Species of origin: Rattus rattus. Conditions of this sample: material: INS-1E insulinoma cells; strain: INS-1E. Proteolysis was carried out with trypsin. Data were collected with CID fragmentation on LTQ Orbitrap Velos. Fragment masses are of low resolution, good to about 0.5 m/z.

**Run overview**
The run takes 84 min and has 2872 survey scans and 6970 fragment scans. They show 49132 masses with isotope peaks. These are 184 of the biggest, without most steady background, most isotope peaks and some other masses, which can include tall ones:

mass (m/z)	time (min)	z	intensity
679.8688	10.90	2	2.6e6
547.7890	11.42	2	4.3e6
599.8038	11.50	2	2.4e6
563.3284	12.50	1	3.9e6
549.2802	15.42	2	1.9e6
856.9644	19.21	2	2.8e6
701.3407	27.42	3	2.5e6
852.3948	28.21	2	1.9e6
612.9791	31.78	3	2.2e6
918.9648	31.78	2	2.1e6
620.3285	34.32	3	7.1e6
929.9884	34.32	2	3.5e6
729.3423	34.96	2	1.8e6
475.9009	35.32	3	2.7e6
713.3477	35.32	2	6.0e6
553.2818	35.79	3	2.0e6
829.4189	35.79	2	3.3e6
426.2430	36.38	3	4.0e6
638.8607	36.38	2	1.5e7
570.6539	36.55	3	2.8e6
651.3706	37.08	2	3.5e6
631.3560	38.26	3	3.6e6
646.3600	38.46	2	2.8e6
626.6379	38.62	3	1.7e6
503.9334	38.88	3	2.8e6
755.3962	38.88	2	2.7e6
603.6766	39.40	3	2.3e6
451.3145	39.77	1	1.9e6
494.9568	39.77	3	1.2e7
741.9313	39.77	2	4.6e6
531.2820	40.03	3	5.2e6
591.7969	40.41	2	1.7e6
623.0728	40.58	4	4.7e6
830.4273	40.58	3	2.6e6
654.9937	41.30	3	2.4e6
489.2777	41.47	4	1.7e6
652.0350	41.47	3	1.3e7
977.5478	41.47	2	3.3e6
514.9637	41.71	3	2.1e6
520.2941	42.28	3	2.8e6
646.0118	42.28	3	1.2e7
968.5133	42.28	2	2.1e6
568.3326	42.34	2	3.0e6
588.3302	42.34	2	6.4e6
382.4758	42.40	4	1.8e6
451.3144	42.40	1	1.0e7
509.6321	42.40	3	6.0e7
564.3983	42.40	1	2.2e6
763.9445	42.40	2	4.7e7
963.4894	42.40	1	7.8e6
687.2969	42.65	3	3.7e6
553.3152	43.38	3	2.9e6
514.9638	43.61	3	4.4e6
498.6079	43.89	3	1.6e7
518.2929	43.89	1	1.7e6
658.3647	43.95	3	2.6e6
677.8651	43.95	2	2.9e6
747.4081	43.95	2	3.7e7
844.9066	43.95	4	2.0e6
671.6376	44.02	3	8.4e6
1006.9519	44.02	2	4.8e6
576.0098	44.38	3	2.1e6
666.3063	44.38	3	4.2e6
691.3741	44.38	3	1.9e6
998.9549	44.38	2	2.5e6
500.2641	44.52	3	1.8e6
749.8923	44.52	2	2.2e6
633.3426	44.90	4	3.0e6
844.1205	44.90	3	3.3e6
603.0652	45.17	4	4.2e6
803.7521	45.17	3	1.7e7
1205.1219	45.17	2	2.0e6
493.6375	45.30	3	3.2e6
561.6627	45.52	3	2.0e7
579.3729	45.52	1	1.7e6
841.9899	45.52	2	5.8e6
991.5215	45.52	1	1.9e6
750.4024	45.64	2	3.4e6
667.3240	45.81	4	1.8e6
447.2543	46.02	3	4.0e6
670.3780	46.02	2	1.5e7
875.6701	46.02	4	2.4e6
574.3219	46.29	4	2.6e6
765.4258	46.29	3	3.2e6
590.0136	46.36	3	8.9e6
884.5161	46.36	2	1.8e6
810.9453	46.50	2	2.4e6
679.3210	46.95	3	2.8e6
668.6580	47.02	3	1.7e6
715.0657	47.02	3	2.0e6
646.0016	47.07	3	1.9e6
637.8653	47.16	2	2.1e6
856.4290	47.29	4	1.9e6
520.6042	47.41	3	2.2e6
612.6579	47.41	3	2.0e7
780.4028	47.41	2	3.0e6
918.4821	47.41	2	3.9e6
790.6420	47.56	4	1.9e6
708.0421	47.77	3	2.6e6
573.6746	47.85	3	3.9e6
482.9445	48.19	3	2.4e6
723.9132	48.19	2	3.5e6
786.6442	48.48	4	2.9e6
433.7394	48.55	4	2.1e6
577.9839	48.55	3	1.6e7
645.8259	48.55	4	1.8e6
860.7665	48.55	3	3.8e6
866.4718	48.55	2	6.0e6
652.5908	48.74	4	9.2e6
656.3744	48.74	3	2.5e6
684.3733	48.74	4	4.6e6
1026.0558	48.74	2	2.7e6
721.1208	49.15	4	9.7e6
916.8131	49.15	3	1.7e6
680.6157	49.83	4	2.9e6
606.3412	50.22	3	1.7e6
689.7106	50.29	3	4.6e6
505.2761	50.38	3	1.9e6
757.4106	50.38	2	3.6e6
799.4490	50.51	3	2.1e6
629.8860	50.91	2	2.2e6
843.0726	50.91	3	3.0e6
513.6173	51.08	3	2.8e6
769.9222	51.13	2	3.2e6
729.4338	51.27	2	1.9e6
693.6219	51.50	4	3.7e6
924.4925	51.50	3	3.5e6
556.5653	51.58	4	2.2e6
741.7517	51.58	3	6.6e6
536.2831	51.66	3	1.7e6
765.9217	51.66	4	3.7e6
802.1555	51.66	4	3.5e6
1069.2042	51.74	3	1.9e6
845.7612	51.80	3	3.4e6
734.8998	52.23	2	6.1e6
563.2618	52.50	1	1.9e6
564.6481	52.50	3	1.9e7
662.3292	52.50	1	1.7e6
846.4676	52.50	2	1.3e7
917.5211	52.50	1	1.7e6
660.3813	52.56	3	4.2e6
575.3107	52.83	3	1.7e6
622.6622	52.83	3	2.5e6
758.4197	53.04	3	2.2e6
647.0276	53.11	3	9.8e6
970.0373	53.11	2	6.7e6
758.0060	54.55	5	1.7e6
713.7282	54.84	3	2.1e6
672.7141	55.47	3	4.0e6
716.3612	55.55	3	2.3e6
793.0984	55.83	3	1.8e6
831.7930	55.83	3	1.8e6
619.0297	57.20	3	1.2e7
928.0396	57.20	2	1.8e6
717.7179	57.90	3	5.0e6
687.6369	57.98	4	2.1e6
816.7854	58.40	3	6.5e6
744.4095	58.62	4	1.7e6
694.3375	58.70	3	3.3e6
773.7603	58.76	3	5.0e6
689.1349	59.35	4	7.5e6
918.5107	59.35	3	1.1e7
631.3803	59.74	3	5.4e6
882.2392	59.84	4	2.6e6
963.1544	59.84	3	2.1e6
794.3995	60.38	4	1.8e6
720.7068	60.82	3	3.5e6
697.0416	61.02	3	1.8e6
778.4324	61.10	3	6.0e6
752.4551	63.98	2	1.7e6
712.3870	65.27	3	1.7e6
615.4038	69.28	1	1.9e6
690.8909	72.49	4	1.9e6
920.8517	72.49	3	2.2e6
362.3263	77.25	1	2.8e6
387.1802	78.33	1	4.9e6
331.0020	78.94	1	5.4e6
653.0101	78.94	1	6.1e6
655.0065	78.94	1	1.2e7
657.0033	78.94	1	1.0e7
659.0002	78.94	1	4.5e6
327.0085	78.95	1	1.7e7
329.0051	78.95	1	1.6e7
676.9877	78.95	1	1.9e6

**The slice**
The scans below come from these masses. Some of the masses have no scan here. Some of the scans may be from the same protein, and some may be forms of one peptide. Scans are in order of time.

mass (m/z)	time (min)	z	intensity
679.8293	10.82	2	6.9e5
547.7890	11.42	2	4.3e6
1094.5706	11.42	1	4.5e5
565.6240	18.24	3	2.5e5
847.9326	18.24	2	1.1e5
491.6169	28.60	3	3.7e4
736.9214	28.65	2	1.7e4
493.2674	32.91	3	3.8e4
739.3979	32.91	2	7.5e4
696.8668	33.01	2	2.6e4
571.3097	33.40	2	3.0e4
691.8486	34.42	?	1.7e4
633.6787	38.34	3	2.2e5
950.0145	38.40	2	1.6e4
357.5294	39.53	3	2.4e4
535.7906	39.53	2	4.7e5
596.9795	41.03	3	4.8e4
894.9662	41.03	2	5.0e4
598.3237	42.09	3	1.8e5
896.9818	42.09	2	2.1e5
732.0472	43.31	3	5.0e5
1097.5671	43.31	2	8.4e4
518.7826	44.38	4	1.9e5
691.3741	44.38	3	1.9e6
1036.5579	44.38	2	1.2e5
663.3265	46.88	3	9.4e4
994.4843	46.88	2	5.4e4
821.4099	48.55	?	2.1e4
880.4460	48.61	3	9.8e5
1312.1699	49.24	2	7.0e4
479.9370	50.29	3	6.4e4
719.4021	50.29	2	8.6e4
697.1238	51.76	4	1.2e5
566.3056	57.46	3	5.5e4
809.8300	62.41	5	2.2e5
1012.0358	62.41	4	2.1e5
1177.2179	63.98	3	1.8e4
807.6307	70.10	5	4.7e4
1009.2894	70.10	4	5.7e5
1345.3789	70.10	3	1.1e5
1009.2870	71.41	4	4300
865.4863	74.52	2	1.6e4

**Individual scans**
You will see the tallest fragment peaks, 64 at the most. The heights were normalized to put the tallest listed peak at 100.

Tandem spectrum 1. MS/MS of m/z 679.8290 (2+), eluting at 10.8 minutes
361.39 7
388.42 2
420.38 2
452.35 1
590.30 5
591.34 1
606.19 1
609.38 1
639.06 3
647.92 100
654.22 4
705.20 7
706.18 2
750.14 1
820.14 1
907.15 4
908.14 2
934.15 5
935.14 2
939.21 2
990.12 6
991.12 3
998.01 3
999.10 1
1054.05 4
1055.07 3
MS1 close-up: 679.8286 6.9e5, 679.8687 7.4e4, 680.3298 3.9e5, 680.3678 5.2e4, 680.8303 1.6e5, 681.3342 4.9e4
Top hit: (itraq8)-M(ox)SDQTDSVR
Match probability: 0.90
Source protein: B-TFIID TATA-box binding protein associated factor 1 (Btaf1, F1LW16, Rattus norvegicus)
Fragment ions: 705.20 [y6]; 907.15 [y8]; 654.22 [b3]; 706.18 [y6 M+1]; 908.14 [y8 M+1]

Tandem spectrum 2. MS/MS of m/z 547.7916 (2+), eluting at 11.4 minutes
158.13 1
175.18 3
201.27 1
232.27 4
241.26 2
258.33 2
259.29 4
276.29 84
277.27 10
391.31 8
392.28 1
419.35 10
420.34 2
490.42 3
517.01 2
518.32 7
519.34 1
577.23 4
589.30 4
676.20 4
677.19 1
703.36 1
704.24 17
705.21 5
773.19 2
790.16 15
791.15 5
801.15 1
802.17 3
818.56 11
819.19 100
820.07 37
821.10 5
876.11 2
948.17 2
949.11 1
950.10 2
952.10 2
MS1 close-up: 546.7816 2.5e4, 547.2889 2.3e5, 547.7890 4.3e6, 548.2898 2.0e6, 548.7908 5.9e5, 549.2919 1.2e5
Top hit: (itraq8)-NVADDTR
Match probability: 0.99
Source protein: Serine and arginine rich splicing factor 10 (Srsf10, A0A8I6A795, Rattus norvegicus)
Fragment ions: 175.18 [y1]; 276.29 [y2]; 577.23 [y5]; 676.20 [y6]; 419.35 [b1]; 518.32 [b2]; 589.30 [b3]; 704.24 [b4]; 819.19 [b5]; 258.33 [y2-H2O]; 259.29 [y2-NH3]; 802.17 [b5-NH3]; 490.42 [a2]; 420.34 [b1 M+1]; 519.34 [b2 M+1]; 677.19 [y6 M+1]; 705.21 [b4 M+1]; 820.07 [b5 M+1]

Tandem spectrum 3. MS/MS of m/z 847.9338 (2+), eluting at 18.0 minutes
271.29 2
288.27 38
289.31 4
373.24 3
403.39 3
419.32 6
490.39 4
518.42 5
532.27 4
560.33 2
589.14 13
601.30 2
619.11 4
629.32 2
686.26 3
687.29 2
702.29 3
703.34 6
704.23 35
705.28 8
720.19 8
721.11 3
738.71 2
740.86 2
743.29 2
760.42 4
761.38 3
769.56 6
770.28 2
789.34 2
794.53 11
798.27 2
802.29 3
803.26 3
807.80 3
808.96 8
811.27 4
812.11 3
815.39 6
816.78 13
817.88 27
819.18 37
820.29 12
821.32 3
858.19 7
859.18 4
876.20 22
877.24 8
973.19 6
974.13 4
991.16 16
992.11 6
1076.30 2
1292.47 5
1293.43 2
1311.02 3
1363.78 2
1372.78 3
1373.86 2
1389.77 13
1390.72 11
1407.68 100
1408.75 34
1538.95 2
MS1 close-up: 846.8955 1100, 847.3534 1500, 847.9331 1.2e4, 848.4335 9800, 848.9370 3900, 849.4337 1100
Compared with scan 2, the neutral mass is about 600.28 Da heavier. Recurring here: scan 2's b3, b4 and b5. Shifted by that mass: that scan's y2 to 876.20 (y7 here).
Top hit: (itraq8)-NVADDTRSEDLR
Match probability: 0.99
Source protein: Serine and arginine rich splicing factor 10 (Srsf10, A0A8I6A795, Rattus norvegicus)
Fragment ions: 288.27 [y2]; 532.27 [y4]; 619.11 [y5]; 876.20 [y7]; 991.16 [y8]; 589.14 [b3]; 704.23 [b4]; 819.18 [b5]; 1076.30 [b7]; 1292.47 [b9]; 1407.68 [b10]; 858.19 [y7-H2O]; 973.19 [y8-H2O]; 686.26 [b4-H2O]; 802.29 [b5-NH3]; 705.28 [b4 M+1]; 820.29 [b5 M+1]; 877.24 [y7 M+1]; 974.13 [y8-H2O M+1]; 992.11 [y8 M+1]; 1293.43 [b9 M+1]; 1408.75 [b10 M+1]

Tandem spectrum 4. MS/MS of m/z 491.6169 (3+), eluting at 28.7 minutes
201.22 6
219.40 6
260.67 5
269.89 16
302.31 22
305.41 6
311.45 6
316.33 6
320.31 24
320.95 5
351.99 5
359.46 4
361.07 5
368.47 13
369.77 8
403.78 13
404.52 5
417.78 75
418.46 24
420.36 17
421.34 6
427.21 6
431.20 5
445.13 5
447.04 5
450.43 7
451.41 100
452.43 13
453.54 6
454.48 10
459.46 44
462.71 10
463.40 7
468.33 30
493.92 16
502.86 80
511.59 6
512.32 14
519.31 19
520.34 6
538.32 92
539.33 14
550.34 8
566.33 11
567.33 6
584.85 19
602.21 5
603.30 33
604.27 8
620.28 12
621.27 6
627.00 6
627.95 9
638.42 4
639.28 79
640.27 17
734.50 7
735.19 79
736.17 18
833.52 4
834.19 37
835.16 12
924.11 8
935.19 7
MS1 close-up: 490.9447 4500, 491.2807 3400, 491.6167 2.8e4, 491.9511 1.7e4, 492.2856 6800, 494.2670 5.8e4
Top hit: (itraq8)-DVTDVTSK(itraq8)
Match probability: 0.99
Source protein: DNA helicase B (Helb, D4AAN8, Rattus norvegicus)
Fragment ions: 451.41 [y1]; 538.32 [y2]; 269.89 [y2²⁺]; 639.28 [y3]; 320.31 [y3²⁺]; 369.77 [y4²⁺]; 427.21 [y5²⁺]; 420.36 [b1]; 519.31 [b2]; 620.28 [b3]; 735.19 [b4]; 368.47 [b4²⁺]; 834.19 [b5]; 417.78 [b5²⁺]; 468.33 [b6²⁺]; 459.46 [b6-H2O²⁺]; 502.86 [b7-H2O²⁺]; 421.34 [b1 M+1]; 452.43 [y1 M+1]; 539.33 [y2 M+1]; 640.27 [y3 M+1]; 736.17 [b4 M+1]; 835.16 [b5 M+1]

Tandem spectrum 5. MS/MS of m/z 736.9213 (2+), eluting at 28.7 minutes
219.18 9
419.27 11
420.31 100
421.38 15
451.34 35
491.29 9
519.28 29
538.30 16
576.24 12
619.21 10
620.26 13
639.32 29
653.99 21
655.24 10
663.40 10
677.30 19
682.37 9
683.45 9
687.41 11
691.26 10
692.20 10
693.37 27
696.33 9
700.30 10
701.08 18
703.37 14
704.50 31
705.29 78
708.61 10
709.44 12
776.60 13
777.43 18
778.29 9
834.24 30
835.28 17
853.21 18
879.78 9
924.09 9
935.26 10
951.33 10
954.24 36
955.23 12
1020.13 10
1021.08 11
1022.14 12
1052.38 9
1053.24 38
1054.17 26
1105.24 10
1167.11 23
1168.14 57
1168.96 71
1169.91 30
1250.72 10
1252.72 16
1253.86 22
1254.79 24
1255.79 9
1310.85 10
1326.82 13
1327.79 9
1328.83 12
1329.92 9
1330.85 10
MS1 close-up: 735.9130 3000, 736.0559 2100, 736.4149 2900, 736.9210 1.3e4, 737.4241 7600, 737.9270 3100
Same neutral mass as scan 4, at another charge and at about the same time. Recurring here: that scan's b1, b2, b3, b5, y1, y2 and y3.
Top hit: (itraq8)-DVTDVTSK(itraq8)
Match probability: 0.98
Source protein: DNA helicase B (Helb, D4AAN8, Rattus norvegicus)
Fragment ions: 451.34 [y1]; 538.30 [y2]; 639.32 [y3]; 954.24 [y6]; 1053.24 [y7]; 420.31 [b1]; 519.28 [b2]; 620.26 [b3]; 834.24 [b5]; 935.26 [b6]; 491.29 [a2]; 421.38 [b1 M+1]; 835.28 [b5 M+1]; 955.23 [y6 M+1]; 1054.17 [y7 M+1]

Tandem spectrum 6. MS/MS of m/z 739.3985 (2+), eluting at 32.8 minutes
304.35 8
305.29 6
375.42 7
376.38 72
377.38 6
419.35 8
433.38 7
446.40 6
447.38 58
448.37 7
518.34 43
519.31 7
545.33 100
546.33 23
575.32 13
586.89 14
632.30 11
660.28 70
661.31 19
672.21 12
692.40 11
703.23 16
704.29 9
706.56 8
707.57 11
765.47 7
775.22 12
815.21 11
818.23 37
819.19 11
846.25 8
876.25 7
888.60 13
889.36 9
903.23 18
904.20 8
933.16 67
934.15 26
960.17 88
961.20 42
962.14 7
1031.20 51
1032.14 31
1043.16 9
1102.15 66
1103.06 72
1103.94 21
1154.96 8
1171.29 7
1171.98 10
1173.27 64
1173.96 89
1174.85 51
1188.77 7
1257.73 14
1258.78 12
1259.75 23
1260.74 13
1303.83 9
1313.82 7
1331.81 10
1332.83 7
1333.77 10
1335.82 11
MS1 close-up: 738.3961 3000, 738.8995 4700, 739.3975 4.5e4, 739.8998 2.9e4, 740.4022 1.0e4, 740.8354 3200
Top hit: (itraq8)-AAAGGADDLSAVR
Match probability: 0.99
Source protein: FHF complex subunit HOOK-interacting protein 1B (Fhip1b, A0ABK0LEE8, Rattus norvegicus)
Fragment ions: 545.33 [y5]; 660.28 [y6]; 775.22 [y7]; 846.25 [y8]; 903.23 [y9]; 960.17 [y10]; 1031.20 [y11]; 1102.15 [y12]; 447.38 [b2]; 518.34 [b3]; 575.32 [b4]; 632.30 [b5]; 703.23 [b6]; 818.23 [b7]; 933.16 [b8]; 448.37 [b2 M+1]; 519.31 [b3 M+1]; 546.33 [y5 M+1]; 661.31 [y6 M+1]; 704.29 [b6 M+1]; 819.19 [b7 M+1]; 904.20 [y9 M+1]; 934.15 [b8 M+1]; 961.20 [y10 M+1]; 1032.14 [y11 M+1]

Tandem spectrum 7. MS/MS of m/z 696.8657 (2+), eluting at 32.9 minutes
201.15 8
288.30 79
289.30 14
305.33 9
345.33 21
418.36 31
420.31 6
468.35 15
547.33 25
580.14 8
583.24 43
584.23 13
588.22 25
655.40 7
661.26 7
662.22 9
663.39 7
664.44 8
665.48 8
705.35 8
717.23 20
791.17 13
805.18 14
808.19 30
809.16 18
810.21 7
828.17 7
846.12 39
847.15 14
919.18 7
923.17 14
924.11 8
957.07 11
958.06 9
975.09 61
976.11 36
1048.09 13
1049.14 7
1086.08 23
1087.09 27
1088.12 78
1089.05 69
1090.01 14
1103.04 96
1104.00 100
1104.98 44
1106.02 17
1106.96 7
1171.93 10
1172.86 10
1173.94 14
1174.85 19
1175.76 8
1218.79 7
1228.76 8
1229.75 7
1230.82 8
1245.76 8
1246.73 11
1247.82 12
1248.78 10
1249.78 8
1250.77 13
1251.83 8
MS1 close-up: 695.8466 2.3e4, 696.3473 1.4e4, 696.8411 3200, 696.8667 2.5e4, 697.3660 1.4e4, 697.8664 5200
Top hit: (itraq8)-LEEENEGLR
Match probability: 0.99
Source protein: Microtubule crosslinking factor 2 (Mtcl2, A0A8I5ZZ05, Rattus norvegicus)
Fragment ions: 288.30 [y2]; 345.33 [y3]; 588.22 [y5]; 717.23 [y6]; 846.12 [y7]; 975.09 [y8]; 418.36 [b1]; 547.33 [b2]; 1218.79 [b8]; 847.15 [y7 M+1]; 976.11 [y8 M+1]

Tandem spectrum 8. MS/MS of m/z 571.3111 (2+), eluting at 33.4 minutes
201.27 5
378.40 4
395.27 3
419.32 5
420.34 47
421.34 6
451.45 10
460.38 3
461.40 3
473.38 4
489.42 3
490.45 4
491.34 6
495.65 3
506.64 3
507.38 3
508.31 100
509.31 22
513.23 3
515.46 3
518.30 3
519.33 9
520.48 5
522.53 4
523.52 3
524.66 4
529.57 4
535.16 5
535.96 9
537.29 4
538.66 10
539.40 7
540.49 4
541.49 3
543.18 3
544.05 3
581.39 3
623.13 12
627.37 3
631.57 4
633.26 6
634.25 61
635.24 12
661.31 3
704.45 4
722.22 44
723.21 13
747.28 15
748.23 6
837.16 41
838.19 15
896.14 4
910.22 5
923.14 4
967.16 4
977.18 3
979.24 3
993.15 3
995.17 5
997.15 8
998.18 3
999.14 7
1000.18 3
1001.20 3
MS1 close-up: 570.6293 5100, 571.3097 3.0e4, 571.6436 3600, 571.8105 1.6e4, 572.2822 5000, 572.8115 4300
Top hit: (itraq8)-DVDLYGR
Match probability: 0.99
Source protein: FHF complex subunit HOOK-interacting protein 1B (Fhip1b, A0ABK0LEE8, Rattus norvegicus)
Fragment ions: 395.27 [y3]; 508.31 [y4]; 623.13 [y5]; 722.22 [y6]; 420.34 [b1]; 519.33 [b2]; 634.25 [b3]; 747.28 [b4]; 421.34 [b1 M+1]; 509.31 [y4 M+1]; 635.24 [b3 M+1]; 723.21 [y6 M+1]; 748.23 [b4 M+1]

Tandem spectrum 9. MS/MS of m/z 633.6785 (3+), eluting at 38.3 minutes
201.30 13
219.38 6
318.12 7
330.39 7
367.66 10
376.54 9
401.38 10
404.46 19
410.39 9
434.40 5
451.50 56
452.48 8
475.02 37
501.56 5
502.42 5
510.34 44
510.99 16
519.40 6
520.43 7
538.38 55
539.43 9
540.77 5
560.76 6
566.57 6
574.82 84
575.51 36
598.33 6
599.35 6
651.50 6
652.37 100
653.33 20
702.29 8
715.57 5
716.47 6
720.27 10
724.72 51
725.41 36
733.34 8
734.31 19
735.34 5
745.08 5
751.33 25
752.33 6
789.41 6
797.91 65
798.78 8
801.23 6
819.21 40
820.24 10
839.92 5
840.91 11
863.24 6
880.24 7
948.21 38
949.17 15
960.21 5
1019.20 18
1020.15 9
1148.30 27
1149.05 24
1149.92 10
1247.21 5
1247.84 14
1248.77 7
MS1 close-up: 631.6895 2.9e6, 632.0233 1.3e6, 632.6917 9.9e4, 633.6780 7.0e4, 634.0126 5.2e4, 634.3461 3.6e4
Top hit: (itraq8)-VDNSVEAEVNSK(itraq8)
Match probability: 0.99
Source protein: G-protein coupled receptor-associated sorting protein 1 (Gprasp1, Q920R4, Rattus norvegicus)
Fragment ions: 451.50 [y1]; 538.38 [y2]; 652.37 [y3]; 751.33 [y4]; 540.77 [y7²⁺]; 404.46 [b1]; 519.40 [b2]; 720.27 [b4]; 819.21 [b5]; 410.39 [b5²⁺]; 475.02 [b6²⁺]; 510.34 [b7²⁺]; 574.82 [b8²⁺]; 1247.84 [b9]; 724.72 [b11²⁺]; 520.43 [y2-H2O]; 733.34 [y4-H2O]; 734.31 [y4-NH3]; 702.29 [b4-H2O]; 452.48 [y1 M+1]; 539.43 [y2 M+1]; 653.33 [y3 M+1]; 735.34 [y4-NH3 M+1]; 752.33 [y4 M+1]; 820.24 [b5 M+1]; 1248.77 [b9 M+1]

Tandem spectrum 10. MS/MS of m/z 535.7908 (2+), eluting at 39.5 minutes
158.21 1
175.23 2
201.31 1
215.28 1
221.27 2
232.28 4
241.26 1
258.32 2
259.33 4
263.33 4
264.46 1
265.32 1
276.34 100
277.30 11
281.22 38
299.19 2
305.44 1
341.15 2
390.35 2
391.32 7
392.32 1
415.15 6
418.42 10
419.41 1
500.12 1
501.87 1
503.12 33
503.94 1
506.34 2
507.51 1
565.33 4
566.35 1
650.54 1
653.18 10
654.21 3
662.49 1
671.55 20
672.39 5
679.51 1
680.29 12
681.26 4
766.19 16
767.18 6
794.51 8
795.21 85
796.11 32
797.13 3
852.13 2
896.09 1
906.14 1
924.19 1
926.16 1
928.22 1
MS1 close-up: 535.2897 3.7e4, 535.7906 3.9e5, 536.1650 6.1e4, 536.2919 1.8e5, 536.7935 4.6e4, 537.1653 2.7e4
Top hit: (itraq8)-SSSSAATR
Match probability: 0.90
Source protein: Vasopressin V1b receptor (Avpr1b, G3V6U8, Rattus norvegicus)
Fragment ions: 175.23 [y1]; 276.34 [y2]; 418.42 [y4]; 653.18 [b4]; 795.21 [b6]; 258.32 [y2-H2O]; 259.33 [y2-NH3]; 419.41 [y4 M+1]; 654.21 [b4 M+1]; 796.11 [b6 M+1]

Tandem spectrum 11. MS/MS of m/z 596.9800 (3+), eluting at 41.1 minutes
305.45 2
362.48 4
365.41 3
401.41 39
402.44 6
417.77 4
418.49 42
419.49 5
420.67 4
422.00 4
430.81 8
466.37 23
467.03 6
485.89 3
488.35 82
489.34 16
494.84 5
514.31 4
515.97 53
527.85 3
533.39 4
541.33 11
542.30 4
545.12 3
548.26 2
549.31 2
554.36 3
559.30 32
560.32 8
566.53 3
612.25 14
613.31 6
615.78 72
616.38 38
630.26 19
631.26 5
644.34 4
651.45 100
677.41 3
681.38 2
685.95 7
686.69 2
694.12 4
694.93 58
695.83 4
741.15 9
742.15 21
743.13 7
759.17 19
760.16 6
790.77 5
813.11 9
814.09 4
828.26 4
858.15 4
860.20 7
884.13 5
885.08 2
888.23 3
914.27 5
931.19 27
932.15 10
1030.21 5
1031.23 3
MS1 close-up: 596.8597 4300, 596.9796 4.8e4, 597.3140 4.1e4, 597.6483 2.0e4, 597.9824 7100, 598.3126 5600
Top hit: (itraq8)-LPESEAVEAASPER
Match probability: 0.99
Source protein: Threonylcarbamoyl-AMP synthase (Yrdc, Q499R4, Rattus norvegicus)
Fragment ions: 401.41 [y3]; 488.35 [y4]; 559.30 [y5]; 630.26 [y6]; 759.17 [y7]; 418.49 [b1]; 644.34 [b3]; 466.37 [b6²⁺]; 515.97 [b7²⁺]; 615.78 [b9²⁺]; 651.45 [b10²⁺]; 694.93 [b11²⁺]; 541.33 [y5-H2O]; 612.25 [y6-H2O]; 616.38 [a3]; 402.44 [y3 M+1]; 419.49 [b1 M+1]; 489.34 [y4 M+1]; 560.32 [y5 M+1]; 631.26 [y6 M+1]; 760.16 [y7 M+1]

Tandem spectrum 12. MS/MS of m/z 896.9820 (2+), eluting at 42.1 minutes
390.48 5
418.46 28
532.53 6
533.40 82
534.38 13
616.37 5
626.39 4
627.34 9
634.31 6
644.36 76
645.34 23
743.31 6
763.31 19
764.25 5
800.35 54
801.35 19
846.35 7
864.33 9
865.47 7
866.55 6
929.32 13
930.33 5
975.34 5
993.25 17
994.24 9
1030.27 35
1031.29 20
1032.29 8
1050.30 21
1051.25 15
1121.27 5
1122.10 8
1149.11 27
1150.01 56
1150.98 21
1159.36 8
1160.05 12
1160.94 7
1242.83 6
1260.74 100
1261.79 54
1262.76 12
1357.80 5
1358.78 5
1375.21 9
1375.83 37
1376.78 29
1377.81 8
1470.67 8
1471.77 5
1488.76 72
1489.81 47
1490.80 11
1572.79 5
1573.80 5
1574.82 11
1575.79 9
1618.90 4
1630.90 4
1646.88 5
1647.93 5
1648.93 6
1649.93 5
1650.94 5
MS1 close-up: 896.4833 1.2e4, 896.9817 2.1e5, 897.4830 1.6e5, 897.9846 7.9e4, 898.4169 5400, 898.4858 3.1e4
Top hit: (itraq8)-LDTETEGVPSTAIR
Match probability: 0.99
Source protein: Cyclin-dependent kinase 2 (Cdk2, Q63699, Rattus norvegicus)
Fragment ions: 644.36 [y6]; 743.31 [y7]; 800.35 [y8]; 929.32 [y9]; 1030.27 [y10]; 1159.36 [y11]; 1260.74 [y12]; 1375.83 [y13]; 418.46 [b1]; 533.40 [b2]; 634.31 [b3]; 763.31 [b4]; 864.33 [b5]; 993.25 [b6]; 1050.30 [b7]; 1618.90 [b13]; 626.39 [y6-H2O]; 627.34 [y6-NH3]; 616.37 [b3-H2O]; 846.35 [b5-H2O]; 975.34 [b6-H2O]; 534.38 [b2 M+1]; 645.34 [y6 M+1]; 764.25 [b4 M+1]; 801.35 [y8 M+1]; 930.33 [y9 M+1]; 994.24 [b6 M+1]; 1031.29 [y10 M+1]; 1051.25 [b7 M+1]; 1261.79 [y12 M+1]; 1376.78 [y13 M+1]

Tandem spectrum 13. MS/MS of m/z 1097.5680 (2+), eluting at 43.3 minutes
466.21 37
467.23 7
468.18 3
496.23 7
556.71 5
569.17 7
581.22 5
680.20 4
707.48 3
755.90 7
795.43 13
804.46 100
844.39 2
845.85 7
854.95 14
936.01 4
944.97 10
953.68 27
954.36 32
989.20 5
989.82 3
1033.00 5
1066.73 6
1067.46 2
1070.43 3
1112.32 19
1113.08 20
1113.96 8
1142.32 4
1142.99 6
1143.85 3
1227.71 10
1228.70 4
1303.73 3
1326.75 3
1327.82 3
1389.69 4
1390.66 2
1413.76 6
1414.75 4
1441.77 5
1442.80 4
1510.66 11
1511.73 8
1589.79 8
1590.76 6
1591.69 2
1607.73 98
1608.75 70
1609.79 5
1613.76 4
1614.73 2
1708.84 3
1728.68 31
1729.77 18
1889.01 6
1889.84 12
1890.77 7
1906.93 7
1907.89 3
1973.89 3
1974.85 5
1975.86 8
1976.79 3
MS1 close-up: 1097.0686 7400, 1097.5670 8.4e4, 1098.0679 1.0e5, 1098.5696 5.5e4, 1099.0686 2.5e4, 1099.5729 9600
Top hit: (ac)-SSAPTTPPSVDK(itraq8)VDGFSR
Match probability: 0.99
Source protein: Serine/threonine-protein phosphatase 2A 56 kDa regulatory subunit (Ppp2r5e, A0ABK0LBC2, Rattus norvegicus)
Fragment ions: 466.21 [y4]; 581.22 [y5]; 680.20 [y6]; 1112.32 [y7]; 1227.71 [y8]; 1326.75 [y9]; 1413.76 [y10]; 707.48 [y10²⁺]; 1510.66 [y11]; 755.90 [y11²⁺]; 1607.73 [y12]; 804.46 [y12²⁺]; 1708.84 [y13]; 854.95 [y13²⁺]; 1906.93 [y15]; 954.36 [y15²⁺]; 1033.00 [y17²⁺]; 1613.76 [b13]; 1728.68 [b14]; 1589.79 [y12-H2O]; 795.43 [y12-H2O²⁺]; 1889.01 [y15-H2O]; 1889.84 [y15-NH3]; 944.97 [y15-H2O²⁺]; 569.17 [b6-H2O]; 467.23 [y4 M+1]; 1228.70 [y8 M+1]; 1327.82 [y9 M+1]; 1414.75 [y10 M+1]; 1511.73 [y11 M+1]; 1608.75 [y12 M+1]; 1614.73 [b13 M+1]; 1729.77 [b14 M+1]; 1890.77 [y15-NH3 M+1]; 1907.89 [y15 M+1]

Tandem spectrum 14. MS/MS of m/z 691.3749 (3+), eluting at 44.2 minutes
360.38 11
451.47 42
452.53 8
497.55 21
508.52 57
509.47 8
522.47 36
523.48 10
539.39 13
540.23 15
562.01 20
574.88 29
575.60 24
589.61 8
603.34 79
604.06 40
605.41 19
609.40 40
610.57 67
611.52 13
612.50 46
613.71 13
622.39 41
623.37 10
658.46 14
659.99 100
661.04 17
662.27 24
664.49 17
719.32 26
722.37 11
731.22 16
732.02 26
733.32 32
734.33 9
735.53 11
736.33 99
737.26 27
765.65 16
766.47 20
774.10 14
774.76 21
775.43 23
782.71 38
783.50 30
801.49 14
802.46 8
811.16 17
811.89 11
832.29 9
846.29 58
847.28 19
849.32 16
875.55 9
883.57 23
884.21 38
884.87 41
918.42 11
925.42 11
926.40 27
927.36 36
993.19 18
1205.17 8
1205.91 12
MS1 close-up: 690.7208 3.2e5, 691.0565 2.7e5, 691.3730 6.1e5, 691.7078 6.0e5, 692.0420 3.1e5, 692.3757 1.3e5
Top hit: (itraq8)-DEIAIM(ox)ETINNGK(itraq8)
Match probability: 0.99
Source protein: 4-trimethylaminobutyraldehyde dehydrogenase (Aldh9a1, Q9JLJ3, Rattus norvegicus)
Fragment ions: 451.47 [y1]; 508.52 [y2]; 622.39 [y3]; 736.33 [y4]; 849.32 [y5]; 540.23 [y7²⁺]; 662.27 [b3]; 733.32 [b4]; 846.29 [b5]; 497.55 [b6²⁺]; 562.01 [b7²⁺]; 612.50 [b8²⁺]; 782.71 [b11²⁺]; 719.32 [y4-NH3]; 603.34 [b8-H2O²⁺]; 659.99 [b9-H2O²⁺]; 452.53 [y1 M+1]; 509.47 [y2 M+1]; 623.37 [y3 M+1]; 734.33 [b4 M+1]; 737.26 [y4 M+1]; 847.28 [b5 M+1]

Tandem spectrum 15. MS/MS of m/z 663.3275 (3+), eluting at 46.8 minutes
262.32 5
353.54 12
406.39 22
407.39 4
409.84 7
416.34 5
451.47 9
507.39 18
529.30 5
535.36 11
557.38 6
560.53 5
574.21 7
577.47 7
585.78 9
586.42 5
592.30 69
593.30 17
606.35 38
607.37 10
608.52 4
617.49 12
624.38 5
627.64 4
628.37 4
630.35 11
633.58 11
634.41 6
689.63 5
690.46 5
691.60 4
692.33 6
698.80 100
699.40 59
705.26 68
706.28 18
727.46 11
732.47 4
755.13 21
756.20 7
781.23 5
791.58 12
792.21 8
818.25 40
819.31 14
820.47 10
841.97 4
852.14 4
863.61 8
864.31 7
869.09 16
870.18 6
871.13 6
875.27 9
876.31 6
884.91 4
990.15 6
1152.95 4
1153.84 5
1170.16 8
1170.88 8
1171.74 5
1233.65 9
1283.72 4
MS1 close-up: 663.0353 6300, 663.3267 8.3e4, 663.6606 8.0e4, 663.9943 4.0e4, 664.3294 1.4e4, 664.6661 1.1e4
Top hit: (itraq8)-W(ox)VVIGDENYGEGSSR
Match probability: 0.90
Source protein: Aconitate hydratase, mitochondrial (Aco2, Q9ER34, Rattus norvegicus)
Fragment ions: 262.32 [y2]; 406.39 [y4]; 535.36 [y5]; 592.30 [y6]; 755.13 [y7]; 557.38 [y10²⁺]; 585.78 [y11²⁺]; 1283.72 [y12]; 507.39 [b1]; 606.35 [b2]; 705.26 [b3]; 818.25 [b4]; 560.53 [b7²⁺]; 1233.65 [b8]; 617.49 [b8²⁺]; 698.80 [b9²⁺]; 727.46 [b10²⁺]; 574.21 [y6-H2O]; 407.39 [y4 M+1]; 593.30 [y6 M+1]; 607.37 [b2 M+1]; 706.28 [b3 M+1]; 756.20 [y7 M+1]; 819.31 [b4 M+1]

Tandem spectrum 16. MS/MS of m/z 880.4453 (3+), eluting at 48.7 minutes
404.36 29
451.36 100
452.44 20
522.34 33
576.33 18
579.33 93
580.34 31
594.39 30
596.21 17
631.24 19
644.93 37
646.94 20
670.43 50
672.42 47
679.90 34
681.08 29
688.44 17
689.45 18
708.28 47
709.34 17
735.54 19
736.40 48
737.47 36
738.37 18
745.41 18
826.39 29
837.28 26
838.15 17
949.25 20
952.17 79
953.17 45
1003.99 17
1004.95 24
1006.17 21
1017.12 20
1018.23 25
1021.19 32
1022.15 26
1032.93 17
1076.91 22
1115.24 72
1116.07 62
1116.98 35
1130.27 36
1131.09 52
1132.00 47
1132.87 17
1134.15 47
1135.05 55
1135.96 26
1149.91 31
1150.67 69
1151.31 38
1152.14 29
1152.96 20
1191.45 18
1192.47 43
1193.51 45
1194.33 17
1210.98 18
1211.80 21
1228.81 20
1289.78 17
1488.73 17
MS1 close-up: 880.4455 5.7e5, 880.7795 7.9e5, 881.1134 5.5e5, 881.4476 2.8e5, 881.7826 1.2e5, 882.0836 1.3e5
Top hit: no peptide assigned

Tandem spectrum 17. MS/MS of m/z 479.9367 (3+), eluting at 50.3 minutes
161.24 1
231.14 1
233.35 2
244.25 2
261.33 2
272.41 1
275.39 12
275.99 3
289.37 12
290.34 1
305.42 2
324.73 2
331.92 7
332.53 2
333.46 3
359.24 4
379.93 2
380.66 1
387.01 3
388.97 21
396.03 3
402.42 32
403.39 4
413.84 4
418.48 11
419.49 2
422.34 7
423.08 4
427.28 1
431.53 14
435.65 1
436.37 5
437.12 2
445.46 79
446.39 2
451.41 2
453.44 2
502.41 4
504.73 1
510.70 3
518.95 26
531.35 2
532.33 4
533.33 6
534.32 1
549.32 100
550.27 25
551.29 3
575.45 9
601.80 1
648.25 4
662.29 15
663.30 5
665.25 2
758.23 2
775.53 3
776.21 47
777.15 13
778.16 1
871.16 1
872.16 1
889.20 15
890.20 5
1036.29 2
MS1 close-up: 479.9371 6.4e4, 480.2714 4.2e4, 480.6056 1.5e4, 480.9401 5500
Top hit: (itraq8)-LDDQIFLNR
Match probability: 0.99
Source protein: Regulatory associated protein of MTOR, complex 1 (Rptor, D3ZDU2, Rattus norvegicus)
Fragment ions: 289.37 [y2]; 402.42 [y3]; 549.32 [y4]; 275.39 [y4²⁺]; 662.29 [y5]; 331.92 [y5²⁺]; 396.03 [y6²⁺]; 510.70 [y8²⁺]; 418.48 [b1]; 533.33 [b2]; 648.25 [b3]; 776.21 [b4]; 388.97 [b4²⁺]; 889.20 [b5]; 445.46 [b5²⁺]; 518.95 [b6²⁺]; 575.45 [b7²⁺]; 532.33 [y4-NH3]; 436.37 [b5-H2O²⁺]; 403.39 [y3 M+1]; 419.49 [b1 M+1]; 534.32 [b2 M+1]; 550.27 [y4 M+1]; 663.30 [y5 M+1]; 777.15 [b4 M+1]; 890.20 [b5 M+1]

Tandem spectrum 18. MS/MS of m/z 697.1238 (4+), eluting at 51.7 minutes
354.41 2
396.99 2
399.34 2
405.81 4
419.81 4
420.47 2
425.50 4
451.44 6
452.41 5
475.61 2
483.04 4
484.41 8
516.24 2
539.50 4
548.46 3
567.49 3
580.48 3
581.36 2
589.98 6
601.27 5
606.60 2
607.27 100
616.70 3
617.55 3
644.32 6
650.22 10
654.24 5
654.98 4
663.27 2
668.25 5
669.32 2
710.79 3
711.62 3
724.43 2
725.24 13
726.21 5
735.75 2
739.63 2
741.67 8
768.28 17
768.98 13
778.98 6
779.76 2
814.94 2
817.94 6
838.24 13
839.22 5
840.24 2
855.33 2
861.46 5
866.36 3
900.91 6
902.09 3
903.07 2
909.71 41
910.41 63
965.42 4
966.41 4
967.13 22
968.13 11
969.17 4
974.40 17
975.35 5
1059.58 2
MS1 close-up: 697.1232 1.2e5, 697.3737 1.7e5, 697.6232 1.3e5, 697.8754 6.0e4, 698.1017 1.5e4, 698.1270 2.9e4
Top hit: (itraq8)-M(ox)ESGIEPSVDLETLDERIK(itraq8)
Match probability: 0.99
Source protein: BWK-1 (Gid8, A0A8I6AEK9, Rattus norvegicus)
Fragment ions: 768.28 [y10²⁺]; 817.94 [y11²⁺]; 861.46 [y12²⁺]; 910.41 [y13²⁺]; 607.27 [y13³⁺]; 974.40 [y14²⁺]; 668.25 [b3]; 725.24 [b4]; 838.24 [b5]; 484.41 [b6²⁺]; 650.22 [b3-H2O or y14³⁺]; 669.32 [b3 M+1]; 726.21 [b4 M+1]; 839.22 [b5 M+1]

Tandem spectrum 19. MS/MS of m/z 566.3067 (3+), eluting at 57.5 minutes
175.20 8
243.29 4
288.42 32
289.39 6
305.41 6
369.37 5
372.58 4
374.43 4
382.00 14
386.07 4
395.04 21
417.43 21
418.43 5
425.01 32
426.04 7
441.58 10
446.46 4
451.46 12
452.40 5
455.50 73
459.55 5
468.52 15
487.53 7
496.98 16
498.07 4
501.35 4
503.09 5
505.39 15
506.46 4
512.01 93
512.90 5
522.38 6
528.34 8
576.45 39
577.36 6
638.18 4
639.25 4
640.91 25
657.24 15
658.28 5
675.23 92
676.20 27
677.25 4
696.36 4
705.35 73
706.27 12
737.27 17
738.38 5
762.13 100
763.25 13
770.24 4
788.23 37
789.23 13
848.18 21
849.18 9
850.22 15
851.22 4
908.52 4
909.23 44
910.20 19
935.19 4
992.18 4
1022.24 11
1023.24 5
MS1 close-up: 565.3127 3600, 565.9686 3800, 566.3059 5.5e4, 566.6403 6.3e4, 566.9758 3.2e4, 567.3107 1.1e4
Top hit: (itraq8)-SLAEGFLEEELR
Match probability: 0.99
Source protein: Single-strand selective monofunctional uracil-DNA glycosylase (Smug1, Q811Q1, Rattus norvegicus)
Fragment ions: 175.20 [y1]; 288.42 [y2]; 417.43 [y3]; 675.23 [y5]; 788.23 [y6]; 395.04 [y6²⁺]; 468.52 [y7²⁺]; 496.98 [y8²⁺]; 505.39 [b2]; 909.23 [b6]; 455.50 [b6²⁺]; 512.01 [b7²⁺]; 640.91 [b9²⁺]; 762.13 [b11²⁺]; 657.24 [y5-H2O]; 576.45 [b8²⁺ or b3]; 705.35 [b4 or b10²⁺]; 418.43 [y3 M+1]; 506.46 [b2 M+1]; 676.20 [y5 M+1]; 789.23 [y6 M+1]; 910.20 [b6 M+1]

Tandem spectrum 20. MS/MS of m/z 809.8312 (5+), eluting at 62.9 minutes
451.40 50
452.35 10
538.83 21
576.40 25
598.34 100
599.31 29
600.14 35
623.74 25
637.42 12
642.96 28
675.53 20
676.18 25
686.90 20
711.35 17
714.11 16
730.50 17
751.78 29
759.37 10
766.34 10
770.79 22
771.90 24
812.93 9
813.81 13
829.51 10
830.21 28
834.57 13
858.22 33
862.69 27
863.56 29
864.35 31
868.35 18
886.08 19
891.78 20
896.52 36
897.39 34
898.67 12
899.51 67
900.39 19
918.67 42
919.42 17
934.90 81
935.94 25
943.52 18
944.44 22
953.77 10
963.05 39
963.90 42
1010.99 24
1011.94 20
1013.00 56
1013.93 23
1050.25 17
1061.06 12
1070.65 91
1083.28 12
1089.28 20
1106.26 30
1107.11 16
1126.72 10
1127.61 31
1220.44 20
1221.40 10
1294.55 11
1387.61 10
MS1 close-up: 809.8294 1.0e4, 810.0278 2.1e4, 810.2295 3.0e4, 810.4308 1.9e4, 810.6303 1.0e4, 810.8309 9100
Top hit: (itraq8)-M(ox)VK(itraq8)EETAEALAAGVDIGEFSVGGM(ox)DVSLFK(itraq8)
Match probability: 0.99
Source protein: UDP-glucose:glycoprotein glucosyltransferase 1 (Uggt1, Q9JLA3, Rattus norvegicus)
Fragment ions: 451.40 [y1]; 598.34 [y2]; 711.35 [y3]; 637.42 [y9²⁺]; 686.90 [y10²⁺]; 730.50 [y11²⁺]; 953.77 [y15²⁺]; 1010.99 [y16²⁺]; 1089.28 [y18²⁺]; 771.90 [b8²⁺]; 864.35 [b10²⁺]; 899.51 [b11²⁺]; 934.90 [b12²⁺]; 963.90 [b13²⁺]; 1070.65 [b15²⁺]; 1127.61 [b16²⁺]; 1220.44 [b18²⁺]; 599.31 [y2 M+1]

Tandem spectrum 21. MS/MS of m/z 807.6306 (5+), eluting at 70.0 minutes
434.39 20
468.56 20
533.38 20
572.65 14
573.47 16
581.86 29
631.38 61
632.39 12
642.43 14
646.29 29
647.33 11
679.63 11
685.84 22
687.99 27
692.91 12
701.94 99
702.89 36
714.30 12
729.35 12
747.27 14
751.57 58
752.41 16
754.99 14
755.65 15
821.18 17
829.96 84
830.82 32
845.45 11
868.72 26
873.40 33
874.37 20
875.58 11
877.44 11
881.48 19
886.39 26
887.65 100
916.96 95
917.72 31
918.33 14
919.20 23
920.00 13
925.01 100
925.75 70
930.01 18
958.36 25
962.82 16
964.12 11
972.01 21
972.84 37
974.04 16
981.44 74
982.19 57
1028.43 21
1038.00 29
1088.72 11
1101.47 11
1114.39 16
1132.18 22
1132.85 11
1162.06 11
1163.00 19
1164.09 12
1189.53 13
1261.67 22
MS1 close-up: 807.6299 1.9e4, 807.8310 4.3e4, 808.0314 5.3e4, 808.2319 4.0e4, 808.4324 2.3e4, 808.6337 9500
Top hit: (itraq8)-EVLTGNDEVIGQVLSTLESEDVPYTAALTAVRPSR
Match probability: 0.99
Source protein: V-type proton ATPase subunit S1 (Atp6ap1, O54715, Rattus norvegicus)
Fragment ions: 701.94 [y13²⁺]; 751.57 [y14²⁺]; 873.40 [y16²⁺]; 916.96 [y17²⁺]; 981.44 [y18²⁺]; 1038.00 [y19²⁺]; 1088.72 [y20²⁺]; 1132.18 [y21²⁺]; 868.72 [y24³⁺]; 887.65 [y25³⁺]; 958.36 [y27³⁺]; 434.39 [b1]; 533.38 [b2]; 646.29 [b3]; 747.27 [b4]; 918.33 [b6]; 1261.67 [b9]; 647.33 [b3 M+1]

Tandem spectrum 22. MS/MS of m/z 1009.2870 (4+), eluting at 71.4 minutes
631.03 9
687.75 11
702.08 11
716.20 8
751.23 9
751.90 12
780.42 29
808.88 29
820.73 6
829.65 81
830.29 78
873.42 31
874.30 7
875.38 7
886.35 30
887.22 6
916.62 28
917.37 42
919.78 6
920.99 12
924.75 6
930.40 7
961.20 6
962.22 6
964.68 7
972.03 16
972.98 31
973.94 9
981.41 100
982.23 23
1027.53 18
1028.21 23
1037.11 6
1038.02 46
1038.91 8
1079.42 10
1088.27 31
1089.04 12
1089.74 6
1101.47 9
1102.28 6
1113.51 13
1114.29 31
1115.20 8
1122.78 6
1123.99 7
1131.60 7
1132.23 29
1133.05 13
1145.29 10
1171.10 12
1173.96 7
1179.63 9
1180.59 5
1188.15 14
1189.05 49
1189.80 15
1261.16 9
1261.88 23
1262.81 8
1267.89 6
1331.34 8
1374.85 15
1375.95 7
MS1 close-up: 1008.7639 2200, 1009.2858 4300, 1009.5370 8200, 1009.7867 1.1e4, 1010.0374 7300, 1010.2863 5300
The same neutral mass as scan 21, at another charge. Recurring here: that scan's y13²⁺, y16²⁺, y17²⁺, y18²⁺, y19²⁺, y20²⁺ and y21²⁺.
Top hit: (itraq8)-EVLTGNDEVIGQVLSTLESEDVPYTAALTAVRPSR
Match probability: 0.90
Source protein: V-type proton ATPase subunit S1 (Atp6ap1, O54715, Rattus norvegicus)
Fragment ions: 702.08 [y13²⁺]; 873.42 [y16²⁺]; 917.37 [y17²⁺]; 981.41 [y18²⁺]; 1038.02 [y19²⁺]; 1088.27 [y20²⁺]; 1132.23 [y21²⁺]; 1189.05 [y22²⁺]; 1374.85 [b10]; 1037.11 [b17²⁺]; 1101.47 [b18²⁺]; 1145.29 [b19²⁺]; 1028.21 [b17-H2O²⁺]; 1375.95 [b10 M+1]

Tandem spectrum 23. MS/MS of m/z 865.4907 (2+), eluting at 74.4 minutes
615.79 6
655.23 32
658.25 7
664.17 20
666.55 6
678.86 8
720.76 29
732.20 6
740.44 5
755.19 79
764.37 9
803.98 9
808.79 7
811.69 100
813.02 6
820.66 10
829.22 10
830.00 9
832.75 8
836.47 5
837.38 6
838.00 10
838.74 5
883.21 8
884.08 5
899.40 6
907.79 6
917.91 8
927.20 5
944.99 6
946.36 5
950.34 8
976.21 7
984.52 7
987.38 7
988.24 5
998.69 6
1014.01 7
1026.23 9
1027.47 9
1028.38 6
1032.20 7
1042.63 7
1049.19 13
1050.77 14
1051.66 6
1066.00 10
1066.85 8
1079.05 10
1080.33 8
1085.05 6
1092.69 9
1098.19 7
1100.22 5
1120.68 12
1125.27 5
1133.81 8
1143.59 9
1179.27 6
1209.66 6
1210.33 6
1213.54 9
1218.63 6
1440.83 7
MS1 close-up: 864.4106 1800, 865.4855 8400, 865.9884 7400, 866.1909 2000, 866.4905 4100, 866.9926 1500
Top hit: (itraq8)-ASVAVDPQPSVVTR
Match probability: 0.30
Other contenders: (itraq8)-RHLTSQWARGGR with an M+1 precursor, probability 0.05
Source protein: Perilipin (Plin2, A0A8I6AJ35, Rattus norvegicus), if the peptide is right
Fragment ions (best match): 658.25 [y6]

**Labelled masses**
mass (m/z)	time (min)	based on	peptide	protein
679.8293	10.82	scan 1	(itraq8)-M(ox)SDQTDSVR	Btaf1
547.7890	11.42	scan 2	(itraq8)-NVADDTR	Srsf10
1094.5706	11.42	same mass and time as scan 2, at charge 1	(itraq8)-NVADDTR	Srsf10
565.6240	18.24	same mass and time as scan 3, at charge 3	(itraq8)-NVADDTRSEDLR	Srsf10
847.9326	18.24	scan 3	(itraq8)-NVADDTRSEDLR	Srsf10
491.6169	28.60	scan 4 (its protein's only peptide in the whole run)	(itraq8)-DVTDVTSK(itraq8)	Helb (rests on one peptide)
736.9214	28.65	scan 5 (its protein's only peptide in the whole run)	(itraq8)-DVTDVTSK(itraq8)	Helb (rests on one peptide)
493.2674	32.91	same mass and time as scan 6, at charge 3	(itraq8)-AAAGGADDLSAVR	Fhip1b
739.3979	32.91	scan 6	(itraq8)-AAAGGADDLSAVR	Fhip1b
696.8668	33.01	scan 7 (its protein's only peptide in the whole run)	(itraq8)-LEEENEGLR	Mtcl2 (rests on one peptide)
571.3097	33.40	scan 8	(itraq8)-DVDLYGR	Fhip1b
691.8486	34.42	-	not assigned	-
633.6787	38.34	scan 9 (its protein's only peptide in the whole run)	(itraq8)-VDNSVEAEVNSK(itraq8)	Gprasp1 (rests on one peptide)
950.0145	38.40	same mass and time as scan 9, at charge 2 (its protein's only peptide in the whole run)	(itraq8)-VDNSVEAEVNSK(itraq8)	Gprasp1 (rests on one peptide)
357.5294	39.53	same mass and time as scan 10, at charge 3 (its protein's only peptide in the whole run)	(itraq8)-SSSSAATR	Avpr1b (rests on one peptide)
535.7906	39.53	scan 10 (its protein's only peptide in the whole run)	(itraq8)-SSSSAATR	Avpr1b (rests on one peptide)
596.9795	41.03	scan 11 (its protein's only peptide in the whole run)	(itraq8)-LPESEAVEAASPER	Yrdc (rests on one peptide)
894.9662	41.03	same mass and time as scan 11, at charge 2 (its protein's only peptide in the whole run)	(itraq8)-LPESEAVEAASPER	Yrdc (rests on one peptide)
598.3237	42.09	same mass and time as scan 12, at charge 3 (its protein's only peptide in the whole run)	(itraq8)-LDTETEGVPSTAIR	Cdk2 (rests on one peptide)
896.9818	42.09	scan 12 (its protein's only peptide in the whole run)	(itraq8)-LDTETEGVPSTAIR	Cdk2 (rests on one peptide)
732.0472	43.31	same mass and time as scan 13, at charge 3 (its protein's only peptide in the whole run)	(ac)-SSAPTTPPSVDK(itraq8)VDGFSR	Ppp2r5e (rests on one peptide)
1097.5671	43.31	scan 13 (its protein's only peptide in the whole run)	(ac)-SSAPTTPPSVDK(itraq8)VDGFSR	Ppp2r5e (rests on one peptide)
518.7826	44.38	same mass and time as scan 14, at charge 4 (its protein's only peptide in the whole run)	(itraq8)-DEIAIM(ox)ETINNGK(itraq8)	Aldh9a1 (rests on one peptide)
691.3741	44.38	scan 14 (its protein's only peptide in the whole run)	(itraq8)-DEIAIM(ox)ETINNGK(itraq8)	Aldh9a1 (rests on one peptide)
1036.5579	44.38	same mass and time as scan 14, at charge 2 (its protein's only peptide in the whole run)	(itraq8)-DEIAIM(ox)ETINNGK(itraq8)	Aldh9a1 (rests on one peptide)
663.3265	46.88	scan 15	(itraq8)-W(ox)VVIGDENYGEGSSR	Aco2
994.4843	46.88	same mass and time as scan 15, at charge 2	(itraq8)-W(ox)VVIGDENYGEGSSR	Aco2
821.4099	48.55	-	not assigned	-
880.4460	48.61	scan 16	not assigned	-
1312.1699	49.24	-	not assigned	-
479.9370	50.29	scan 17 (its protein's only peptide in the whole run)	(itraq8)-LDDQIFLNR	Rptor (rests on one peptide)
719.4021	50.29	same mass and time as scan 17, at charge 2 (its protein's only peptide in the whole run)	(itraq8)-LDDQIFLNR	Rptor (rests on one peptide)
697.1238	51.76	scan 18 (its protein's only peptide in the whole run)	(itraq8)-M(ox)ESGIEPSVDLETLDERIK(itraq8)	Gid8 (rests on one peptide)
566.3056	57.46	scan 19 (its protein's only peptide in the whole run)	(itraq8)-SLAEGFLEEELR	Smug1 (rests on one peptide)
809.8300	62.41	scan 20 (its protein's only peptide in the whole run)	(itraq8)-M(ox)VK(itraq8)EETAEALAAGVDIGEFSVGGM(ox)DVSLFK(itraq8)	Uggt1 (rests on one peptide)
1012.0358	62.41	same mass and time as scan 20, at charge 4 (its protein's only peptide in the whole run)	(itraq8)-M(ox)VK(itraq8)EETAEALAAGVDIGEFSVGGM(ox)DVSLFK(itraq8)	Uggt1 (rests on one peptide)
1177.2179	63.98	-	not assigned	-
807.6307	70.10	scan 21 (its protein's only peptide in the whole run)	(itraq8)-EVLTGNDEVIGQVLSTLESEDVPYTAALTAVRPSR	Atp6ap1 (rests on one peptide)
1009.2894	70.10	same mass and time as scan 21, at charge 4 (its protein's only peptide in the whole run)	(itraq8)-EVLTGNDEVIGQVLSTLESEDVPYTAALTAVRPSR	Atp6ap1 (rests on one peptide)
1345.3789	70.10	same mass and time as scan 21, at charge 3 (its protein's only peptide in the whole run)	(itraq8)-EVLTGNDEVIGQVLSTLESEDVPYTAALTAVRPSR	Atp6ap1 (rests on one peptide)
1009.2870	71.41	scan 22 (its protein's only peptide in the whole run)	(itraq8)-EVLTGNDEVIGQVLSTLESEDVPYTAALTAVRPSR	Atp6ap1 (rests on one peptide)
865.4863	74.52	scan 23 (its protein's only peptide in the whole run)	(itraq8)-ASVAVDPQPSVVTR (only a guess)	Plin2, if the peptide is right (rests on one peptide)

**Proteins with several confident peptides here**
- Scans 2 and 3: 2 peptides of Serine and arginine rich splicing factor 10 (Srsf10, A0A8I6A795, Rattus norvegicus). These scans cover residues 16-27 of its 262 residues.
- Scans 6 and 8: 2 peptides of FHF complex subunit HOOK-interacting protein 1B (Fhip1b, A0ABK0LEE8, Rattus norvegicus). These scans cover residues 58-70 and 442-448 of its 1001 residues.